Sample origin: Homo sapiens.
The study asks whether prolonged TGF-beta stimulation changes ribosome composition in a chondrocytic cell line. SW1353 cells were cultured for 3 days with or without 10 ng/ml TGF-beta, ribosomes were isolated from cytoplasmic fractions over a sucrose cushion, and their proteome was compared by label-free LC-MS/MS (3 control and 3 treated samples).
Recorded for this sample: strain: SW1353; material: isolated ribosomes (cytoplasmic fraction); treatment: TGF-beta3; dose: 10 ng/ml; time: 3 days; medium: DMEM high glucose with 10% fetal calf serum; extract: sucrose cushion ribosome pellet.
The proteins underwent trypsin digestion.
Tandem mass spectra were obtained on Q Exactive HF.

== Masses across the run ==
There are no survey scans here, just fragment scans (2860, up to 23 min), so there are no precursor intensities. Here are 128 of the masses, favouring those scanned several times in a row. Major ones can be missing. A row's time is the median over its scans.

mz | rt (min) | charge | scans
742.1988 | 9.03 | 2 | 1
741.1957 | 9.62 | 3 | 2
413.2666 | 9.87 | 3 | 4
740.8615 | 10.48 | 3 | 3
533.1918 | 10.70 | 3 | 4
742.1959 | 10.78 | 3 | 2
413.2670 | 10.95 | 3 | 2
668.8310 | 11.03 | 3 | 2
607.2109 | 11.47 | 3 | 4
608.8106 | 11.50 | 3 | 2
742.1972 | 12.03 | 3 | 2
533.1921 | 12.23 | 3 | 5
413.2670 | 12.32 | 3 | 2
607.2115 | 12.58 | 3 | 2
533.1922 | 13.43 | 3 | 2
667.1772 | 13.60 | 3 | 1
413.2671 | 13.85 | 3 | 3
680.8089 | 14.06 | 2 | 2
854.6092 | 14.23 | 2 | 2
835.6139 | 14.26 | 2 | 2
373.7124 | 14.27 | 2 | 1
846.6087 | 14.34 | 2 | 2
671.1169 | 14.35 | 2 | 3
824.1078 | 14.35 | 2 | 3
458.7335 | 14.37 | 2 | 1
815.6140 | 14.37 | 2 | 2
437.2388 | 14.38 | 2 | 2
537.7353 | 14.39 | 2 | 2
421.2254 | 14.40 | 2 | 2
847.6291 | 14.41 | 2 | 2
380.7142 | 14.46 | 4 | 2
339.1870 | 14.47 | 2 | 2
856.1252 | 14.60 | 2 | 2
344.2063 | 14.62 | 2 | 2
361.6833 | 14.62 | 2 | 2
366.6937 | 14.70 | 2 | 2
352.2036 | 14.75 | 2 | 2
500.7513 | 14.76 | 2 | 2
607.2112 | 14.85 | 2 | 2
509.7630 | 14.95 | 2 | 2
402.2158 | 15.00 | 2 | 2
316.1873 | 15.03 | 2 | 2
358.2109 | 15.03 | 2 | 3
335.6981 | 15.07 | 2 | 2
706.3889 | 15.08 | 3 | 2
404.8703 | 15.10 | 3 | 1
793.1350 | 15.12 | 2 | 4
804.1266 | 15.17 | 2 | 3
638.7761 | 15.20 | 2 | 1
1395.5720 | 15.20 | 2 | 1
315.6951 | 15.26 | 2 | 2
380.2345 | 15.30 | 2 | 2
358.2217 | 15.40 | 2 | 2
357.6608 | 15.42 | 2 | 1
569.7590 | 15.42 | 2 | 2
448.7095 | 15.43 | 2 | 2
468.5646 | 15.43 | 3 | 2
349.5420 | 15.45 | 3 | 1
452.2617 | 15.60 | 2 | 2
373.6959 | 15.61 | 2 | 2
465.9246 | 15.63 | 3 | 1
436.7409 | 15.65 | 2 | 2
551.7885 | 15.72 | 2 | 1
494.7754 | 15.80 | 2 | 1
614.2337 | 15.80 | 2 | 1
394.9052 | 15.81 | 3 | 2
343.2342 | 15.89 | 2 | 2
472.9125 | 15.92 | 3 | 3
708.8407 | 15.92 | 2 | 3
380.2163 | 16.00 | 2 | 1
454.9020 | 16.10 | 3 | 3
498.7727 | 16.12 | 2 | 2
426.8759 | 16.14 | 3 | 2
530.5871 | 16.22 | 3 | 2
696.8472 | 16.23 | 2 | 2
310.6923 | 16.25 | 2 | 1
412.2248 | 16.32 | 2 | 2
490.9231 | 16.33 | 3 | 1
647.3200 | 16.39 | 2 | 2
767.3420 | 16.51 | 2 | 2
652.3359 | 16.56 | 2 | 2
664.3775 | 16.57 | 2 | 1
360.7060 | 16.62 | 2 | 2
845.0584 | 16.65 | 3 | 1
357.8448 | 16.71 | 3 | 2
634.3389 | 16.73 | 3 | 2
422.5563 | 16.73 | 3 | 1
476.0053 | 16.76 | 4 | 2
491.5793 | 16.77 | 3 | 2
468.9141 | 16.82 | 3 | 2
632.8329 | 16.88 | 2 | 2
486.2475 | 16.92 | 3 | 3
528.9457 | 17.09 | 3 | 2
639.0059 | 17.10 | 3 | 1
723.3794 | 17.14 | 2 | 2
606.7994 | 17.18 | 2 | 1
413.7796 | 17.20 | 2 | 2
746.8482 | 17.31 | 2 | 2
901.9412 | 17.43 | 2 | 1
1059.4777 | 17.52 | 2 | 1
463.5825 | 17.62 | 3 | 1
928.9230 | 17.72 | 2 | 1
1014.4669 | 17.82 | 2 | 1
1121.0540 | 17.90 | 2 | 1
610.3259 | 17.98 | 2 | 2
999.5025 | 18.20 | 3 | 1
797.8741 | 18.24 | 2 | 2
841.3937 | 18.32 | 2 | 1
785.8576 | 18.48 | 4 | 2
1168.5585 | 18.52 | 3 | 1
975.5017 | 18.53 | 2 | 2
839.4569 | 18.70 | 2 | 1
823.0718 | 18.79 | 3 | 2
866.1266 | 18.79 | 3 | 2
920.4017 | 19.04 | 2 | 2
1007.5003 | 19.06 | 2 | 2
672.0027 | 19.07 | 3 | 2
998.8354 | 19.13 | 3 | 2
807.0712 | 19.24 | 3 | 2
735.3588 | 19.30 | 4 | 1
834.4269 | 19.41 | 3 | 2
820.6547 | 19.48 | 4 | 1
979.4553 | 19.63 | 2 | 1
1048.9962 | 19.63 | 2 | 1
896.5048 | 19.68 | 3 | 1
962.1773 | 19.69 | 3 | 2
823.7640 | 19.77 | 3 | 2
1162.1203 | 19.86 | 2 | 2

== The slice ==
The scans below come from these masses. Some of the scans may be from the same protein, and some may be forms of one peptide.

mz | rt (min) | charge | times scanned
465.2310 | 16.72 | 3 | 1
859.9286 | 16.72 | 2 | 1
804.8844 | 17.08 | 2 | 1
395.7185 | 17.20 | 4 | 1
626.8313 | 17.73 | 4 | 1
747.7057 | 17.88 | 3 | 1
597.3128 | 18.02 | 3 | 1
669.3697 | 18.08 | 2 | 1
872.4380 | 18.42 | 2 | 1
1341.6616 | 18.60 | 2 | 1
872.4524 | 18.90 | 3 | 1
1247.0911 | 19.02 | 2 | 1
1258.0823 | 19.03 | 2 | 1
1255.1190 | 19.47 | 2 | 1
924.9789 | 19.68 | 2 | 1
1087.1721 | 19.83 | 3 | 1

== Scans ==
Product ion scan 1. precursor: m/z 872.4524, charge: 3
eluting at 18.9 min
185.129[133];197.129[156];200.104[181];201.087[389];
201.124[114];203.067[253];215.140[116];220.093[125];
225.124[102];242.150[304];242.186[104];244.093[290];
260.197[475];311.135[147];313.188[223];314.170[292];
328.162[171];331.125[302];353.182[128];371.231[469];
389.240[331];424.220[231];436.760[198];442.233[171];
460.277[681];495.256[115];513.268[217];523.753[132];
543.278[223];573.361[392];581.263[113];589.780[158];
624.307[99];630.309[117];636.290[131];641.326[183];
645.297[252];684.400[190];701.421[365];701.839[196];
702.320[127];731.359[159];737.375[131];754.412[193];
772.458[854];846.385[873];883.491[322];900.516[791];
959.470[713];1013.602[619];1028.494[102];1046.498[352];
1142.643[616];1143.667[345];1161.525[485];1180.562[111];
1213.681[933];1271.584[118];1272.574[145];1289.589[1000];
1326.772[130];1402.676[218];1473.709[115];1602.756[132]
Annotated peaks: 260.197 = y2 +LK; 389.240 = y3 +E; 460.277 = y4 +A; 573.361 = y5 +I; 701.421 = y6 +Q; 772.458 = y7 +A; 900.516 = y8 +Q; 1013.602 = y9 +L; 1142.643 = y10 +E; 1213.681 = y11 +A; 1326.772 = y12 +I; 242.186 = b2 +KL; 371.231 = b3 +E; 543.278 = b5 +GD; 630.309 = b6 +S; 731.359 = b7 +T; 846.385 = b8 +D; 959.470 = b9 +L; 1046.498 = b10 +S; 523.753 = b10²⁺; 1161.525 = b11 +D; 581.263 = b11²⁺; 1289.589 = b12 +Q; 645.297 = b12²⁺; 1402.676 = b13 +I; 701.839 = b13²⁺; 1473.709 = b14 +A; 1602.756 = b15 +E; 684.400 = y6-NH3; 883.491 = y8-NH3; 1028.494 = b10-H2O; 1271.584 = b12-H2O; 636.290 = b12-H2O²⁺; 185.129 = internal IA; 200.104 = internal QA; 201.087 = internal AE; 201.124 = internal LS; 203.067 = internal DS; 242.150 = internal QI; 244.093 = internal DQ; 313.188 = internal QIA; 314.170 = internal IAE; 328.162 = internal QAQ; 331.125 = internal SDQ; 442.233 = internal QIAE
Potential peptides:
1. KLEGDSTDLSDQIAELQAQIAELK 99%
From: Myosin-9 (MYH9, P35579)

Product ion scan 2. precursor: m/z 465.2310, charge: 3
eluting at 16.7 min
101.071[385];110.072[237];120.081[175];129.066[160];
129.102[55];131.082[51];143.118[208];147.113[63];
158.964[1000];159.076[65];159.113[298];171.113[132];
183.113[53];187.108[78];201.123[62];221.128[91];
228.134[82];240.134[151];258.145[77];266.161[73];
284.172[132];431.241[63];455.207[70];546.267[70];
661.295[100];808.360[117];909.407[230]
Annotated peaks: 147.113 = y1 +K; 284.172 = y2 +H; 431.241 = y3 +F; 546.267 = y4 +D; 661.295 = y5 +D; 808.360 = y6 +F; 909.407 = y7 +T; 455.207 = y7²⁺; 129.066 = b2 +GA; 228.134 = b3 +V; 129.102 = y1-H2O; 266.161 = y2-H2O; 101.071 = a2; 131.082 = internal AS-CO; 143.118 = internal AV-CO; 159.076 = internal AS; 159.113 = internal SV-CO; 171.113 = internal AV; 183.113 = internal VT-H2O; 187.108 = internal SV; 201.123 = internal VT; 240.134 = internal VAS-H2O; 258.145 = internal VAS; 110.072 = imm. H; 120.081 = imm. F
Potential peptides:
1. GAVASVTFDDFHK 99%
From: Major vault protein (MVP, Q14764)

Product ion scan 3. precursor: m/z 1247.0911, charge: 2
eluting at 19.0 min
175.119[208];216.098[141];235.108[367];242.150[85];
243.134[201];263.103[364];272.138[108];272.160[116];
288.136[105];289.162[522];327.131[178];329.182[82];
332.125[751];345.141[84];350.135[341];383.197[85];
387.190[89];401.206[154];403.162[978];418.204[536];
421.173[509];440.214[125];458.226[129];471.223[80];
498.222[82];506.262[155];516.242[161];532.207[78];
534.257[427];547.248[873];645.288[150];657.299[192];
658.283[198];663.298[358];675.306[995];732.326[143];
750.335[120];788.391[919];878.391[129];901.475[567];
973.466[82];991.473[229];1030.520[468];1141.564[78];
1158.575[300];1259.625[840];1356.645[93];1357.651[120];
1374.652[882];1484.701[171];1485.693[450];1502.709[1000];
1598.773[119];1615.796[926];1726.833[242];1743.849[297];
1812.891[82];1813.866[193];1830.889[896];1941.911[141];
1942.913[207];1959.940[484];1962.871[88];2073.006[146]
Annotated peaks: 175.119 = y1 +R; 289.162 = y2 +N; 418.204 = y3 +E; 547.248 = y4 +E; 675.306 = y5 +Q; 788.391 = y6 +L; 901.475 = y7 +L; 1030.520 = y8 +E; 1158.575 = y9 +Q; 1259.625 = y10 +T; 1374.652 = y11 +D; 1502.709 = y12 +Q; 1615.796 = y13 +L; 1743.849 = y14 +Q; 1830.889 = y15 +S; 1959.940 = y16 +E; 2073.006 = y17 +L; 263.103 = b2 +DF; 350.135 = b3 +S; 421.173 = b4 +A; 534.257 = b5 +L; 663.298 = b6 +E; 750.335 = b7 +S; 878.391 = b8 +Q; 991.473 = b9 +L; 272.138 = y2-NH3; 657.299 = y5-H2O; 658.283 = y5-NH3; 1356.645 = y11-H2O; 1484.701 = y12-H2O; 1485.693 = y12-NH3; 1598.773 = y13-NH3; 1726.833 = y14-NH3; 1812.891 = y15-H2O; 1813.866 = y15-NH3; 1941.911 = y16-H2O; 1942.913 = y16-NH3; 332.125 = b3-H2O; 403.162 = b4-H2O; 516.242 = b5-H2O; 645.288 = b6-H2O; 732.326 = b7-H2O; 973.466 = b9-H2O; 235.108 = a2; 506.262 = a5; 216.098 = internal SQ; 242.150 = internal QL; 243.134 = internal LE; 272.160 = internal SAL; 327.131 = internal ESQ-H2O; 329.182 = internal SQL; 345.141 = internal ESQ; 401.206 = internal SALE; 458.226 = internal LESQ; 1357.651 = y11-H2O M+1
Potential peptides:
1. DFSALESQLQDTQELLQEENR 99%
From: Myosin-9 (MYH9, P35579)

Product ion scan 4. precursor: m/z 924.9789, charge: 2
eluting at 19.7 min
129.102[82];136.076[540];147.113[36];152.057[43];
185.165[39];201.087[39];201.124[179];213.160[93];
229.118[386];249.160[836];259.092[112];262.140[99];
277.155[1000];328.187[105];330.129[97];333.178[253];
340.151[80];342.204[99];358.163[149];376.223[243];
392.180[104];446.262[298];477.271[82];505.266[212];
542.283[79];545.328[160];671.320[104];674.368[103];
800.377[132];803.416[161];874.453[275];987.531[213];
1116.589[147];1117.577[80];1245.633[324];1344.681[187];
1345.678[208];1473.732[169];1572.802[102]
Annotated peaks: 147.113 = y1 +K; 262.140 = y2 +D; 333.178 = y3 +A; 446.262 = y4 +L; 545.328 = y5 +V; 674.368 = y6 +E; 803.416 = y7 +E; 874.453 = y8 +A; 987.531 = y9 +L; 1116.589 = y10 +E; 1245.633 = y11 +E; 1344.681 = y12 +V; 1473.732 = y13 +E; 1572.802 = y14 +V; 277.155 = b2 +YL; 376.223 = b3 +V; 505.266 = b4 +E; 129.102 = y1-H2O; 249.160 = a2; 477.271 = a4; 185.165 = internal LV-CO; 201.087 = internal AE; 201.124 = internal VE-CO; 213.160 = internal LV; 229.118 = internal VE; 259.092 = internal EE; 328.187 = internal VEV; 330.129 = internal AEE; 340.151 = internal EVE-H2O; 342.204 = internal LVE; 358.163 = internal EVE; 136.076 = imm. Y; 1345.678 = y12 M+1
Potential peptides:
1. YLVEVEELAEEVLADK 99%
From: p53 and DNA damage-regulated protein 1 (PDRG1, Q9NUG6)

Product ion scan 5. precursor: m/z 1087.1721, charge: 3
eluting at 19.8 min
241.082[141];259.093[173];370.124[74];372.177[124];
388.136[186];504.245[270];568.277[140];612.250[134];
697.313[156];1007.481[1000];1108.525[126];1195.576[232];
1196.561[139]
Annotated peaks: 568.277 = y5; 697.313 = y6 +E; 1007.481 = y10; 504.245 = y10²⁺; 1108.525 = y11 +T; 1195.576 = y12 +S; 259.093 = b2 +EE; 388.136 = b3 +E; 241.082 = b2-H2O; 370.124 = b3-H2O; 612.250 = b5-H2O; 372.177 = internal EEI
Potential peptides:
1. EEEIEELDTLLSNFC[+57.0215]ELSTPGGVENSYGK 90%
From: Activating signal cointegrator 1 complex subunit 3 (ASCC3, Q8N3C0)

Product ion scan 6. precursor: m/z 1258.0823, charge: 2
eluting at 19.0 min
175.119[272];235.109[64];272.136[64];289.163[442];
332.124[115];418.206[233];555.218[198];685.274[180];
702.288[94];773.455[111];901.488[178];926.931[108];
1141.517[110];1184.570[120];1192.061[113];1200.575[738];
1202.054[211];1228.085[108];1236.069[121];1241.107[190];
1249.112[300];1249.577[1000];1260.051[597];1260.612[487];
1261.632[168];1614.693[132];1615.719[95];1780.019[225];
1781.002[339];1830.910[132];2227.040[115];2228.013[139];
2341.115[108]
Annotated peaks: 175.119 = y1 +R; 289.163 = y2 +N; 418.206 = y3 +E; 901.488 = y7; 1830.910 = y15; 685.274 = b6; 1141.517 = b10; 1614.693 = b14; 272.136 = y2-NH3; 1249.577 = precursor-NH3²⁺
Potential peptides:
1. DFSALESQLQDTQELLQEENR with a sodium ion in place of a proton (+21.982 Da); the site is not settled 40%
From: Myosin-9 (MYH9, P35579), if the peptide is right

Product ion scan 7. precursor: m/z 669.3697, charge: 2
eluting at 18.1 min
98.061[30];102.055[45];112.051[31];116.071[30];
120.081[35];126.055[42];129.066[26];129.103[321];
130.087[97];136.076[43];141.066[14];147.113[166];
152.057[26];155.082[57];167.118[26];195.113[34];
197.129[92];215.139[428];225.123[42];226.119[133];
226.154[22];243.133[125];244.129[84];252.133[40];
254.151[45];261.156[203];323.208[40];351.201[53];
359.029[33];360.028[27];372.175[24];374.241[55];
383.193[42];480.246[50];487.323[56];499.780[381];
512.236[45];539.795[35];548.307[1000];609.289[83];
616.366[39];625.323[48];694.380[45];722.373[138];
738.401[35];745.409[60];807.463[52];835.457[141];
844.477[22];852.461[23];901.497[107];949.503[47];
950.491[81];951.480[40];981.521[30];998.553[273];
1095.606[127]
Annotated peaks: 147.113 = y1 +K; 261.156 = y2 +N; 374.241 = y3 +L; 487.323 = y4 +L; 616.366 = y5 +E; 745.409 = y6 +E; 844.477 = y7 +V; 901.497 = y8 +G; 998.553 = y9 +P; 499.780 = y9²⁺; 1095.606 = y10 +P; 548.307 = y10²⁺; 243.133 = b2 +EL; 722.373 = b7; 129.103 = y1-H2O; 130.087 = y1-NH3; 244.129 = y2-NH3; 981.521 = y9-NH3; 539.795 = y10-NH3²⁺; 225.123 = b2-H2O; 102.055 = a1; 215.139 = a2; 694.380 = a7; 155.082 = internal PG; 167.118 = internal PP-CO; 195.113 = internal PP; 252.133 = internal PPG; 254.151 = internal PGV; 351.201 = internal PPGV; 372.175 = internal EEL; 383.193 = internal PGVE; 480.246 = internal PPGVE; 512.236 = internal PGVEE; 609.289 = internal PPGVEE; 625.323 = internal PGVEEL
Potential peptides:
1. ELPPGVEELLNK 99%
From: Major vault protein (MVP, Q14764)

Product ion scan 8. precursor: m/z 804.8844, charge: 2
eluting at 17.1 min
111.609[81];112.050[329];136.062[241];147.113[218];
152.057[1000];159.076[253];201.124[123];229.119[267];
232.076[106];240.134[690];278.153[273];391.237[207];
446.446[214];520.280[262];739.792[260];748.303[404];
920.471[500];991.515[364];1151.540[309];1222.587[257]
Annotated peaks: 147.113 = y1 +K; 278.153 = y2 +M; 391.237 = y3 +I; 520.280 = y4 +E; 920.471 = y8; 991.515 = y9 +A; 1151.540 = y10 +C[+57.0215]; 1222.587 = y11 +A; 159.076 = b2 +GT; 240.134 = b3-H2O; 201.124 = internal TV; 229.119 = internal VE; 232.076 = internal AC[+57.0215]
Potential peptides:
1. GTVEAC[+57.0215]ASAEIEIMK 99%
From: Insulin-like growth factor 2 mRNA-binding protein 2 (IGF2BP2, Q9Y6M1)

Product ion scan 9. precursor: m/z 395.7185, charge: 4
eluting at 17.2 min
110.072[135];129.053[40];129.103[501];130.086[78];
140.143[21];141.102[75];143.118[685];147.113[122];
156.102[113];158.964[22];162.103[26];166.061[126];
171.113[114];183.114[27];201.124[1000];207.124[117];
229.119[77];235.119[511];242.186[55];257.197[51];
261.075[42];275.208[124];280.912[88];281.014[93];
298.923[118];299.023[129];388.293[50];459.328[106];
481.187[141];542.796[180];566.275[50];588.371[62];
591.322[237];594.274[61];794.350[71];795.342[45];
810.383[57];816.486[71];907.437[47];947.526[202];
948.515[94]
Annotated peaks: 147.113 = y1 +K; 275.208 = y2 +K; 388.293 = y3 +L; 459.328 = y4 +A; 588.371 = y5 +E; 816.486 = y7 +DI; 947.526 = y8 +M; 542.796 = y9²⁺ +H; 591.322 = y10²⁺ +P; 171.113 = b2 +AV; 129.103 = y1-H2O; 130.086 = y1-NH3; 257.197 = y2-H2O; 143.118 = a2; 481.187 = internal PHMD; 594.274 = internal PHMDI; 110.072 = imm. H
Potential peptides:
1. AVDIPHMDIEALKK 99%
From: Large ribosomal subunit protein uL1 (RPL10A, P62906)

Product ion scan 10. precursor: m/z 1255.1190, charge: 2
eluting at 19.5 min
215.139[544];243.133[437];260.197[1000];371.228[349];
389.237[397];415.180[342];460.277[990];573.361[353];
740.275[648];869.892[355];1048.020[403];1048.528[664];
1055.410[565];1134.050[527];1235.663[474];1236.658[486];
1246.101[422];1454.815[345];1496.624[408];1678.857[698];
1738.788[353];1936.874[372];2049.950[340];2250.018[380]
Annotated peaks: 260.197 = y2 +LK; 389.237 = y3 +E; 460.277 = y4 +A; 573.361 = y5 +I; 1454.815 = y13; 1048.020 = y19²⁺; 1134.050 = y21²⁺ +GD; 243.133 = b2 +LE; 415.180 = b4 +GD; 740.275 = b7 +STD[+21.9819]; 1055.410 = b10 +LSD; 1496.624 = b14; 1936.874 = b18; 2049.950 = b19 +I; 2250.018 = b21 +AE; 371.228 = y3-H2O; 215.139 = a2; 1246.101 = precursor-H2O²⁺; 1048.528 = y19²⁺ M+1
Potential peptides:
1. LEGDSTDLSDQIAELQAQIAELK and a sodium ion in place of a proton (+21.982 Da), position not fixed by the fragments 40%
From: Myosin-9 (MYH9, P35579), if the peptide is right

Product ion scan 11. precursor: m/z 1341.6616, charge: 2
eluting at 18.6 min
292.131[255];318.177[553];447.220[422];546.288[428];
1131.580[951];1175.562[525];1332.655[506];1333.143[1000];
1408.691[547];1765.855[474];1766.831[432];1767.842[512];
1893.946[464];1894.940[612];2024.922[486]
Annotated peaks: 318.177 = y3 +NGK; 447.220 = y4 +E; 546.288 = y5 +V; 1408.691 = y13; 1765.855 = y16 +EEV; 1893.946 = y17 +K; 1131.580 = y21²⁺; 292.131 = b3 +SGF; 1175.562 = b11; 1332.655 = precursor-H2O²⁺; 1333.143 = precursor-NH3²⁺; 1894.940 = y17 M+1
Potential peptides:
1. SGFEPASLKEEVGEEAIVELVENGK with a sodium ion in place of a proton (+21.982 Da); the site is not settled 40%
From: Myosin-9 (MYH9, P35579), if the peptide is right

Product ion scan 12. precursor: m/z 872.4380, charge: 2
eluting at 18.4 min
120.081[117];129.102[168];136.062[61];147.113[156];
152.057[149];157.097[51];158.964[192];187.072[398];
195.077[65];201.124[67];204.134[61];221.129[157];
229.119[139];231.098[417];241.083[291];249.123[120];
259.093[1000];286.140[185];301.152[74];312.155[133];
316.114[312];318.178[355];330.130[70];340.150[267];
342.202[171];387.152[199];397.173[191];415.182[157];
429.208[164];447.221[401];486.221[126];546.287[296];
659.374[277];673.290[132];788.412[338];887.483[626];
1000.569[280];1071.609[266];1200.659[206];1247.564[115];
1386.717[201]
Annotated peaks: 147.113 = y1 +K; 204.134 = y2 +G; 318.178 = y3 +N; 447.221 = y4 +E; 546.287 = y5 +V; 659.374 = y6 +L; 788.412 = y7 +E; 887.483 = y8 +V; 1000.569 = y9 +I; 1071.609 = y10 +A; 1200.659 = y11 +E; 1386.717 = y13 +GE; 259.093 = b2 +EE; 415.182 = b4 +VG; 129.102 = y1-H2O; 301.152 = y3-NH3; 429.208 = y4-H2O; 241.083 = b2-H2O; 340.150 = b3-H2O; 397.173 = b4-H2O; 231.098 = a2; 157.097 = internal VG; 187.072 = internal GE; 201.124 = internal EV-CO; 229.119 = internal EV; 286.140 = internal EVG; 316.114 = internal GEE; 330.130 = internal EEA; 342.202 = internal IVE; 387.152 = internal GEEA
Potential peptides:
1. EEVGEEAIVELVENGK 99%
From: Myosin-9 (MYH9, P35579)

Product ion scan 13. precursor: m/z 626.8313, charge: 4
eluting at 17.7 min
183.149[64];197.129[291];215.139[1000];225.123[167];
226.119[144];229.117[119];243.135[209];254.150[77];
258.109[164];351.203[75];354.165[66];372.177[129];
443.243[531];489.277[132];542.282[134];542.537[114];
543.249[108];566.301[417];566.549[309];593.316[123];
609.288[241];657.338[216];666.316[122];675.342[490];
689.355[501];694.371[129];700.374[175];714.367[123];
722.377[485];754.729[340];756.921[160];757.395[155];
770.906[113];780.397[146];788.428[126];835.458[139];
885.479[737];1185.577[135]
Annotated peaks: 489.277 = y4; 675.342 = y6 +AD; 788.428 = y7 +L; 885.479 = y8 +P; 443.243 = y8²⁺; 1185.577 = y11 +GQD; 657.338 = y12²⁺ +K; 714.367 = y13²⁺ +N; 770.906 = y14²⁺ +L; 754.729 = y21³⁺; 566.301 = y21⁴⁺; 243.135 = b2 +EL; 722.377 = b7; 225.123 = b2-H2O; 215.139 = a2; 229.117 = internal VE; 254.150 = internal PGV; 351.203 = internal PPGV; 354.165 = internal EEL-H2O; 372.177 = internal EEL; 609.288 = internal PPGVEE; 566.549 = y21⁴⁺ M+1
Potential peptides:
1. ELPPGVEELLNKGQDPLADRGEK 90%
From: Major vault protein (MVP, Q14764)

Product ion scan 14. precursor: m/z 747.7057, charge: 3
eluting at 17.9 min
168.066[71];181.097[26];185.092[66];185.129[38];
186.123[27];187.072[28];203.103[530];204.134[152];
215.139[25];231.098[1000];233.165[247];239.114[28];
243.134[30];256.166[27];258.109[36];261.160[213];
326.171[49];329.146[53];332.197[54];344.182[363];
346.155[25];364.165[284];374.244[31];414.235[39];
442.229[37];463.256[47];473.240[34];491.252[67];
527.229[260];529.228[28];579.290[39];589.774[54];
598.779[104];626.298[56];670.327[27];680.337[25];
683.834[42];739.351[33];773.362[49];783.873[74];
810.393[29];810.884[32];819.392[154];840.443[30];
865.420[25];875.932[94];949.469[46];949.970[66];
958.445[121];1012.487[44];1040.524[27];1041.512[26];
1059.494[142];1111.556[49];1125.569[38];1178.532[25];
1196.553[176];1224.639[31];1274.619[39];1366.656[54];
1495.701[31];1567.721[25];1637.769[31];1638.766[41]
Annotated peaks: 204.134 = y2 +GK; 364.165 = y3 +C[+57.0215]; 527.229 = y4 +Y; 626.298 = y5 +V; 773.362 = y6 +F; 958.445 = y8 +GQ; 1059.494 = y9 +T; 1196.553 = y10 +H; 598.779 = y10²⁺; 1366.656 = y12 +GI; 683.834 = y12²⁺; 1495.701 = y13 +E; 783.873 = y14²⁺ +A; 1637.769 = y15 +A; 819.392 = y15²⁺; 875.932 = y16²⁺ +I; 949.469 = y17²⁺ +F; 231.098 = b2 +TE; 344.182 = b3 +L; 491.252 = b4 +F; 186.123 = y2-H2O; 346.155 = y3-H2O; 1178.532 = y10-H2O; 589.774 = y10-H2O²⁺; 739.351 = y13-H2O²⁺; 810.393 = y15-H2O²⁺; 810.884 = y15-NH3²⁺; 326.171 = b3-H2O; 473.240 = b4-H2O; 203.103 = a2; 463.256 = a4; 185.129 = internal IA; 187.072 = internal EG; 215.139 = internal EL-CO; 233.165 = internal LF-CO; 239.114 = internal HT; 243.134 = internal EL; 256.166 = internal IAA; 258.109 = internal AEG; 261.160 = internal LF; 329.146 = internal AAEG; 332.197 = internal FIA; 374.244 = internal LFI; 949.970 = y17²⁺ M+1; 1638.766 = y15 M+1
Potential peptides:
1. TELFIAAEGIHTGQFVYC[+57.0215]GK 99%
From: Large ribosomal subunit protein uL2 (RPL8, P62917)

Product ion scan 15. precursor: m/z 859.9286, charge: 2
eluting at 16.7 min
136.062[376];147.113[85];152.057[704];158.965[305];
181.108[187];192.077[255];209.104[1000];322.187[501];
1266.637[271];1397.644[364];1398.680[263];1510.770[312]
Annotated peaks: 147.113 = y1 +K; 1266.637 = y12; 1510.770 = y14 +LM; 209.104 = b2 +AH; 322.187 = b3 +L; 181.108 = a2
Potential peptides:
1. AHLMEIQVNGGTVAEK with a sodium ion in place of a proton (+21.982 Da) (unlocalised) 40%
From: Large ribosomal subunit protein uL3 (RPL3, P39023), if the peptide is right

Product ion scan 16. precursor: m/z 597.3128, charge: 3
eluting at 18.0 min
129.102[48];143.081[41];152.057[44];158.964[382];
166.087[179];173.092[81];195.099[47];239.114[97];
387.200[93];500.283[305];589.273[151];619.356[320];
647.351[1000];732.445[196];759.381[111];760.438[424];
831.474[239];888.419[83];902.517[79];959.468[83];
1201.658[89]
Annotated peaks: 166.087 = y1 +F; 589.273 = y5; 759.381 = y7 +GI; 888.419 = y8 +E; 959.468 = y9 +A; 387.200 = b3 +RTE; 500.283 = b4 +L; 647.351 = b5 +F; 760.438 = b6 +I; 831.474 = b7 +A; 902.517 = b8 +A; 1201.658 = b11 +EGI; 619.356 = a5; 732.445 = a6; 143.081 = internal AA; 239.114 = internal HT
Potential peptides:
1. RTELFIAAEGIHTGQF 99%
From: Large ribosomal subunit protein uL2 (RPL8, P62917)

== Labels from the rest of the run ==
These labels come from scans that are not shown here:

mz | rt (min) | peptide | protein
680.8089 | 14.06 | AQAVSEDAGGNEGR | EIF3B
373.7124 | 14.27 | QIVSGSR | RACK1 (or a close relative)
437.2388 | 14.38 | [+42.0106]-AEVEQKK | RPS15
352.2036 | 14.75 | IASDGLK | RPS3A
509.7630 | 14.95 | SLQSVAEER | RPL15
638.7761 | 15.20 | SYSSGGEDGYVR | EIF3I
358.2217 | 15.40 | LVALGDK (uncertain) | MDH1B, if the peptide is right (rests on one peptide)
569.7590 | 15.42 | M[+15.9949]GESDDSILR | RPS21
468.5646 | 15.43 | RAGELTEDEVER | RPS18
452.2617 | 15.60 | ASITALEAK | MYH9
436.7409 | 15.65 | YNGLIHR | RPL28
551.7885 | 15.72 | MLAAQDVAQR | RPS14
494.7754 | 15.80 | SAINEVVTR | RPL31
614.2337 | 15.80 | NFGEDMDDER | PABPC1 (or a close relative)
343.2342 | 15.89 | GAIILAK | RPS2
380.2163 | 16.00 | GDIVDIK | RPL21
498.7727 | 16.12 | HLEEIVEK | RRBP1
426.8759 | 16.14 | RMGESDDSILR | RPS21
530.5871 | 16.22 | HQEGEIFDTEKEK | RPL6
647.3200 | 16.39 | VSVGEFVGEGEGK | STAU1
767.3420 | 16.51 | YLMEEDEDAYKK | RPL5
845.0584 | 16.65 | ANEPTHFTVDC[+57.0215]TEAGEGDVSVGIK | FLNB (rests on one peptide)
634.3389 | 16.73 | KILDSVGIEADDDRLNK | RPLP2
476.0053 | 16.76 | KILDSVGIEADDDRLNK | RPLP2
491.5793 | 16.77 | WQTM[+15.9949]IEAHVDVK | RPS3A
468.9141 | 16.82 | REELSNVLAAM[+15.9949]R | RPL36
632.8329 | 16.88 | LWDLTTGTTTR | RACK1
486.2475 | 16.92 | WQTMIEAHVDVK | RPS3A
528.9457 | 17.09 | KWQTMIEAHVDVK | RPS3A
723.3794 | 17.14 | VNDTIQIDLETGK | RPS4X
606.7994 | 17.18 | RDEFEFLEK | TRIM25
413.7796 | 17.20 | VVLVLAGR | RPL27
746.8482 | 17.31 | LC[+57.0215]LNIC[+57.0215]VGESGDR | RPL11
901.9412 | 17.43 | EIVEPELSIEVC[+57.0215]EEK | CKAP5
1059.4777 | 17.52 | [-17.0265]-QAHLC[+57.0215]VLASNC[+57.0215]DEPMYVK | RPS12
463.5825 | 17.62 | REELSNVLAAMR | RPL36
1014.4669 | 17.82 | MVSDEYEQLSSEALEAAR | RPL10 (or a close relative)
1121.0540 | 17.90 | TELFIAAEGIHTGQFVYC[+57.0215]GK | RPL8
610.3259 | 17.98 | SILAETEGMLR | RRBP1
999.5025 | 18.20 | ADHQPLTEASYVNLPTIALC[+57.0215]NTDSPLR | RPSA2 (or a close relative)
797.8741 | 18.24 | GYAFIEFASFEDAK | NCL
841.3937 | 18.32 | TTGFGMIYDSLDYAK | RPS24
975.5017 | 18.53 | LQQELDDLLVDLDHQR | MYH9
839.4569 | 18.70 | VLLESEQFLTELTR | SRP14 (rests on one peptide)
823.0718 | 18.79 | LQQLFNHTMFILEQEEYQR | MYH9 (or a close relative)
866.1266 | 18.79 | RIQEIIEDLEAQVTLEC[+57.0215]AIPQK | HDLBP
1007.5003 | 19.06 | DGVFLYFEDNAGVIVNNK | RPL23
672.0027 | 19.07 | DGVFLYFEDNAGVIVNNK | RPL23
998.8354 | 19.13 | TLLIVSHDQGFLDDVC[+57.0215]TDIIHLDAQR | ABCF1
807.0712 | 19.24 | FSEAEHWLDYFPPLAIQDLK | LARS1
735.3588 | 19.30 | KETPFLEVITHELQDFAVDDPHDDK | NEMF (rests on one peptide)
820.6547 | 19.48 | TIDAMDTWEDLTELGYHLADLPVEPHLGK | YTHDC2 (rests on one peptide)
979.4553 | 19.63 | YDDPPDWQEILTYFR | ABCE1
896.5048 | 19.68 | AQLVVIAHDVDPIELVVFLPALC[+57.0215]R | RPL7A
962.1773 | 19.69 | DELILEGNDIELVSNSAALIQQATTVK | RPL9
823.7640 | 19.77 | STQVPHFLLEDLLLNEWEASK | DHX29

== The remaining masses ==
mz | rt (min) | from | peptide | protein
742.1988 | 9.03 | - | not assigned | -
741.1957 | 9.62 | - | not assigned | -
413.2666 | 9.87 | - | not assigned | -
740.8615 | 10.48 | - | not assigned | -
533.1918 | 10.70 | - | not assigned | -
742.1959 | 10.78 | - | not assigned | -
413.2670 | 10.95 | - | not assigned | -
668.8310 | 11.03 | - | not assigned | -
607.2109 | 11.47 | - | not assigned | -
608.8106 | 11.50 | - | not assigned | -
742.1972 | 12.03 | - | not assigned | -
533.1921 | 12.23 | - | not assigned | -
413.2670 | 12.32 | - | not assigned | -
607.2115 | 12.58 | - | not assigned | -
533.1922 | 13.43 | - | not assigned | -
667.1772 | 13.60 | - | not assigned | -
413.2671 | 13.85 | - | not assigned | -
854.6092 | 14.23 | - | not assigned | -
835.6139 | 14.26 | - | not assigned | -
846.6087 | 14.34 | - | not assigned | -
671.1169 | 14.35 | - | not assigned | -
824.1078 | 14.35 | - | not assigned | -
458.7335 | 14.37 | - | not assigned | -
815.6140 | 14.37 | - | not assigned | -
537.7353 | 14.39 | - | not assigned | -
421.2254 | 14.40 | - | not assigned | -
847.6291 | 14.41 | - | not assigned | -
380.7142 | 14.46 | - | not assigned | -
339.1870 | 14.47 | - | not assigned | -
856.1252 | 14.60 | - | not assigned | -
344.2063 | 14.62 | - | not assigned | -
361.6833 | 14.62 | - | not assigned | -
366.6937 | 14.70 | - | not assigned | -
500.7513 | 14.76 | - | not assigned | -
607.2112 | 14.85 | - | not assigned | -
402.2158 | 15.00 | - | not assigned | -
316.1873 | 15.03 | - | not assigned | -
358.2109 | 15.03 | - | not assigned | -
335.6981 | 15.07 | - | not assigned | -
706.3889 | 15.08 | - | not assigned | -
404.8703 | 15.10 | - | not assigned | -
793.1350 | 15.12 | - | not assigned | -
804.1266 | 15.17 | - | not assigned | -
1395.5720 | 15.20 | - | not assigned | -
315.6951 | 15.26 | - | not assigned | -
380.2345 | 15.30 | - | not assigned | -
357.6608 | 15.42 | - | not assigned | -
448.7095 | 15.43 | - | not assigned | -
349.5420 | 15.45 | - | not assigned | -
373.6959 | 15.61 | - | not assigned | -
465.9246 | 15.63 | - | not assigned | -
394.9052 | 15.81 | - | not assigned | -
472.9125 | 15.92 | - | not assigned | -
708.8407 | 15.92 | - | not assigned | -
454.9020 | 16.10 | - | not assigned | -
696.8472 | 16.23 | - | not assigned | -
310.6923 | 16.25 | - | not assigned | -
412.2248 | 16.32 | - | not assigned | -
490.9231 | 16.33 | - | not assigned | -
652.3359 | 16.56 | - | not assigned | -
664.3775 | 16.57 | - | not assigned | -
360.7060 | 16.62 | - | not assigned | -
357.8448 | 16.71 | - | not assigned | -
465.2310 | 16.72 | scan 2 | GAVASVTFDDFHK | MVP
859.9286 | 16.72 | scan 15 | AHLMEIQVNGGTVAEK with a sodium ion in place of a proton (+21.982 Da) (unlocalised) (only a guess) | RPL3, if the peptide is right
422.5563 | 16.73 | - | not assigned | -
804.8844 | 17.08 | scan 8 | GTVEAC[+57.0215]ASAEIEIMK | IGF2BP2
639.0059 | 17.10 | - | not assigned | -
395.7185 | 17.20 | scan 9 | AVDIPHMDIEALKK | RPL10A
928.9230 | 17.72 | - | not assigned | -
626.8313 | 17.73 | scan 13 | ELPPGVEELLNKGQDPLADRGEK | MVP
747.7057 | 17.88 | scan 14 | TELFIAAEGIHTGQFVYC[+57.0215]GK | RPL8
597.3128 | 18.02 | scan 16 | RTELFIAAEGIHTGQF | RPL8
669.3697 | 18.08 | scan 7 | ELPPGVEELLNK | MVP
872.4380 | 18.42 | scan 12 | EEVGEEAIVELVENGK | MYH9
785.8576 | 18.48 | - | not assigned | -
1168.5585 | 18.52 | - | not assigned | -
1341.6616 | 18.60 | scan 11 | SGFEPASLKEEVGEEAIVELVENGK with a sodium ion in place of a proton (+21.982 Da) (unlocalised) (only a guess) | MYH9, if the peptide is right
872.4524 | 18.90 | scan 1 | KLEGDSTDLSDQIAELQAQIAELK | MYH9
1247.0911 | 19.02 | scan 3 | DFSALESQLQDTQELLQEENR | MYH9
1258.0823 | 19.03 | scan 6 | DFSALESQLQDTQELLQEENR + a sodium ion in place of a proton (+21.982 Da) (site open) (only a guess) | MYH9, if the peptide is right
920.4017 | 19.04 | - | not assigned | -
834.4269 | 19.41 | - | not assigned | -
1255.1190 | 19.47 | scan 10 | LEGDSTDLSDQIAELQAQIAELK + a sodium ion in place of a proton (+21.982 Da) (site open) (only a guess) | MYH9, if the peptide is right
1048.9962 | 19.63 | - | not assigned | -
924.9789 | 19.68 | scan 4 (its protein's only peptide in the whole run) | YLVEVEELAEEVLADK | PDRG1 (rests on one peptide)
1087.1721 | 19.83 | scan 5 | EEEIEELDTLLSNFC[+57.0215]ELSTPGGVENSYGK | ASCC3
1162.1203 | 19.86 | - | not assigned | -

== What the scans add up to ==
- Scans 1, 3 and 12: 3 peptides of Myosin-9 (MYH9, P35579). These scans cover residues 48-63, 1052-1075 and 1302-1322 of its 1960 residues. Scans 6, 10 and 11 may belong here too.
- Scans 2, 7 and 13: 3 peptides of Major vault protein (MVP, Q14764). These scans cover residues 418-440 and 581-593 of its 893 residues.
- Scans 14 and 16: 2 peptides of Large ribosomal subunit protein uL2 (RPL8, P62917). These scans cover residues 72-92 of its 257 residues.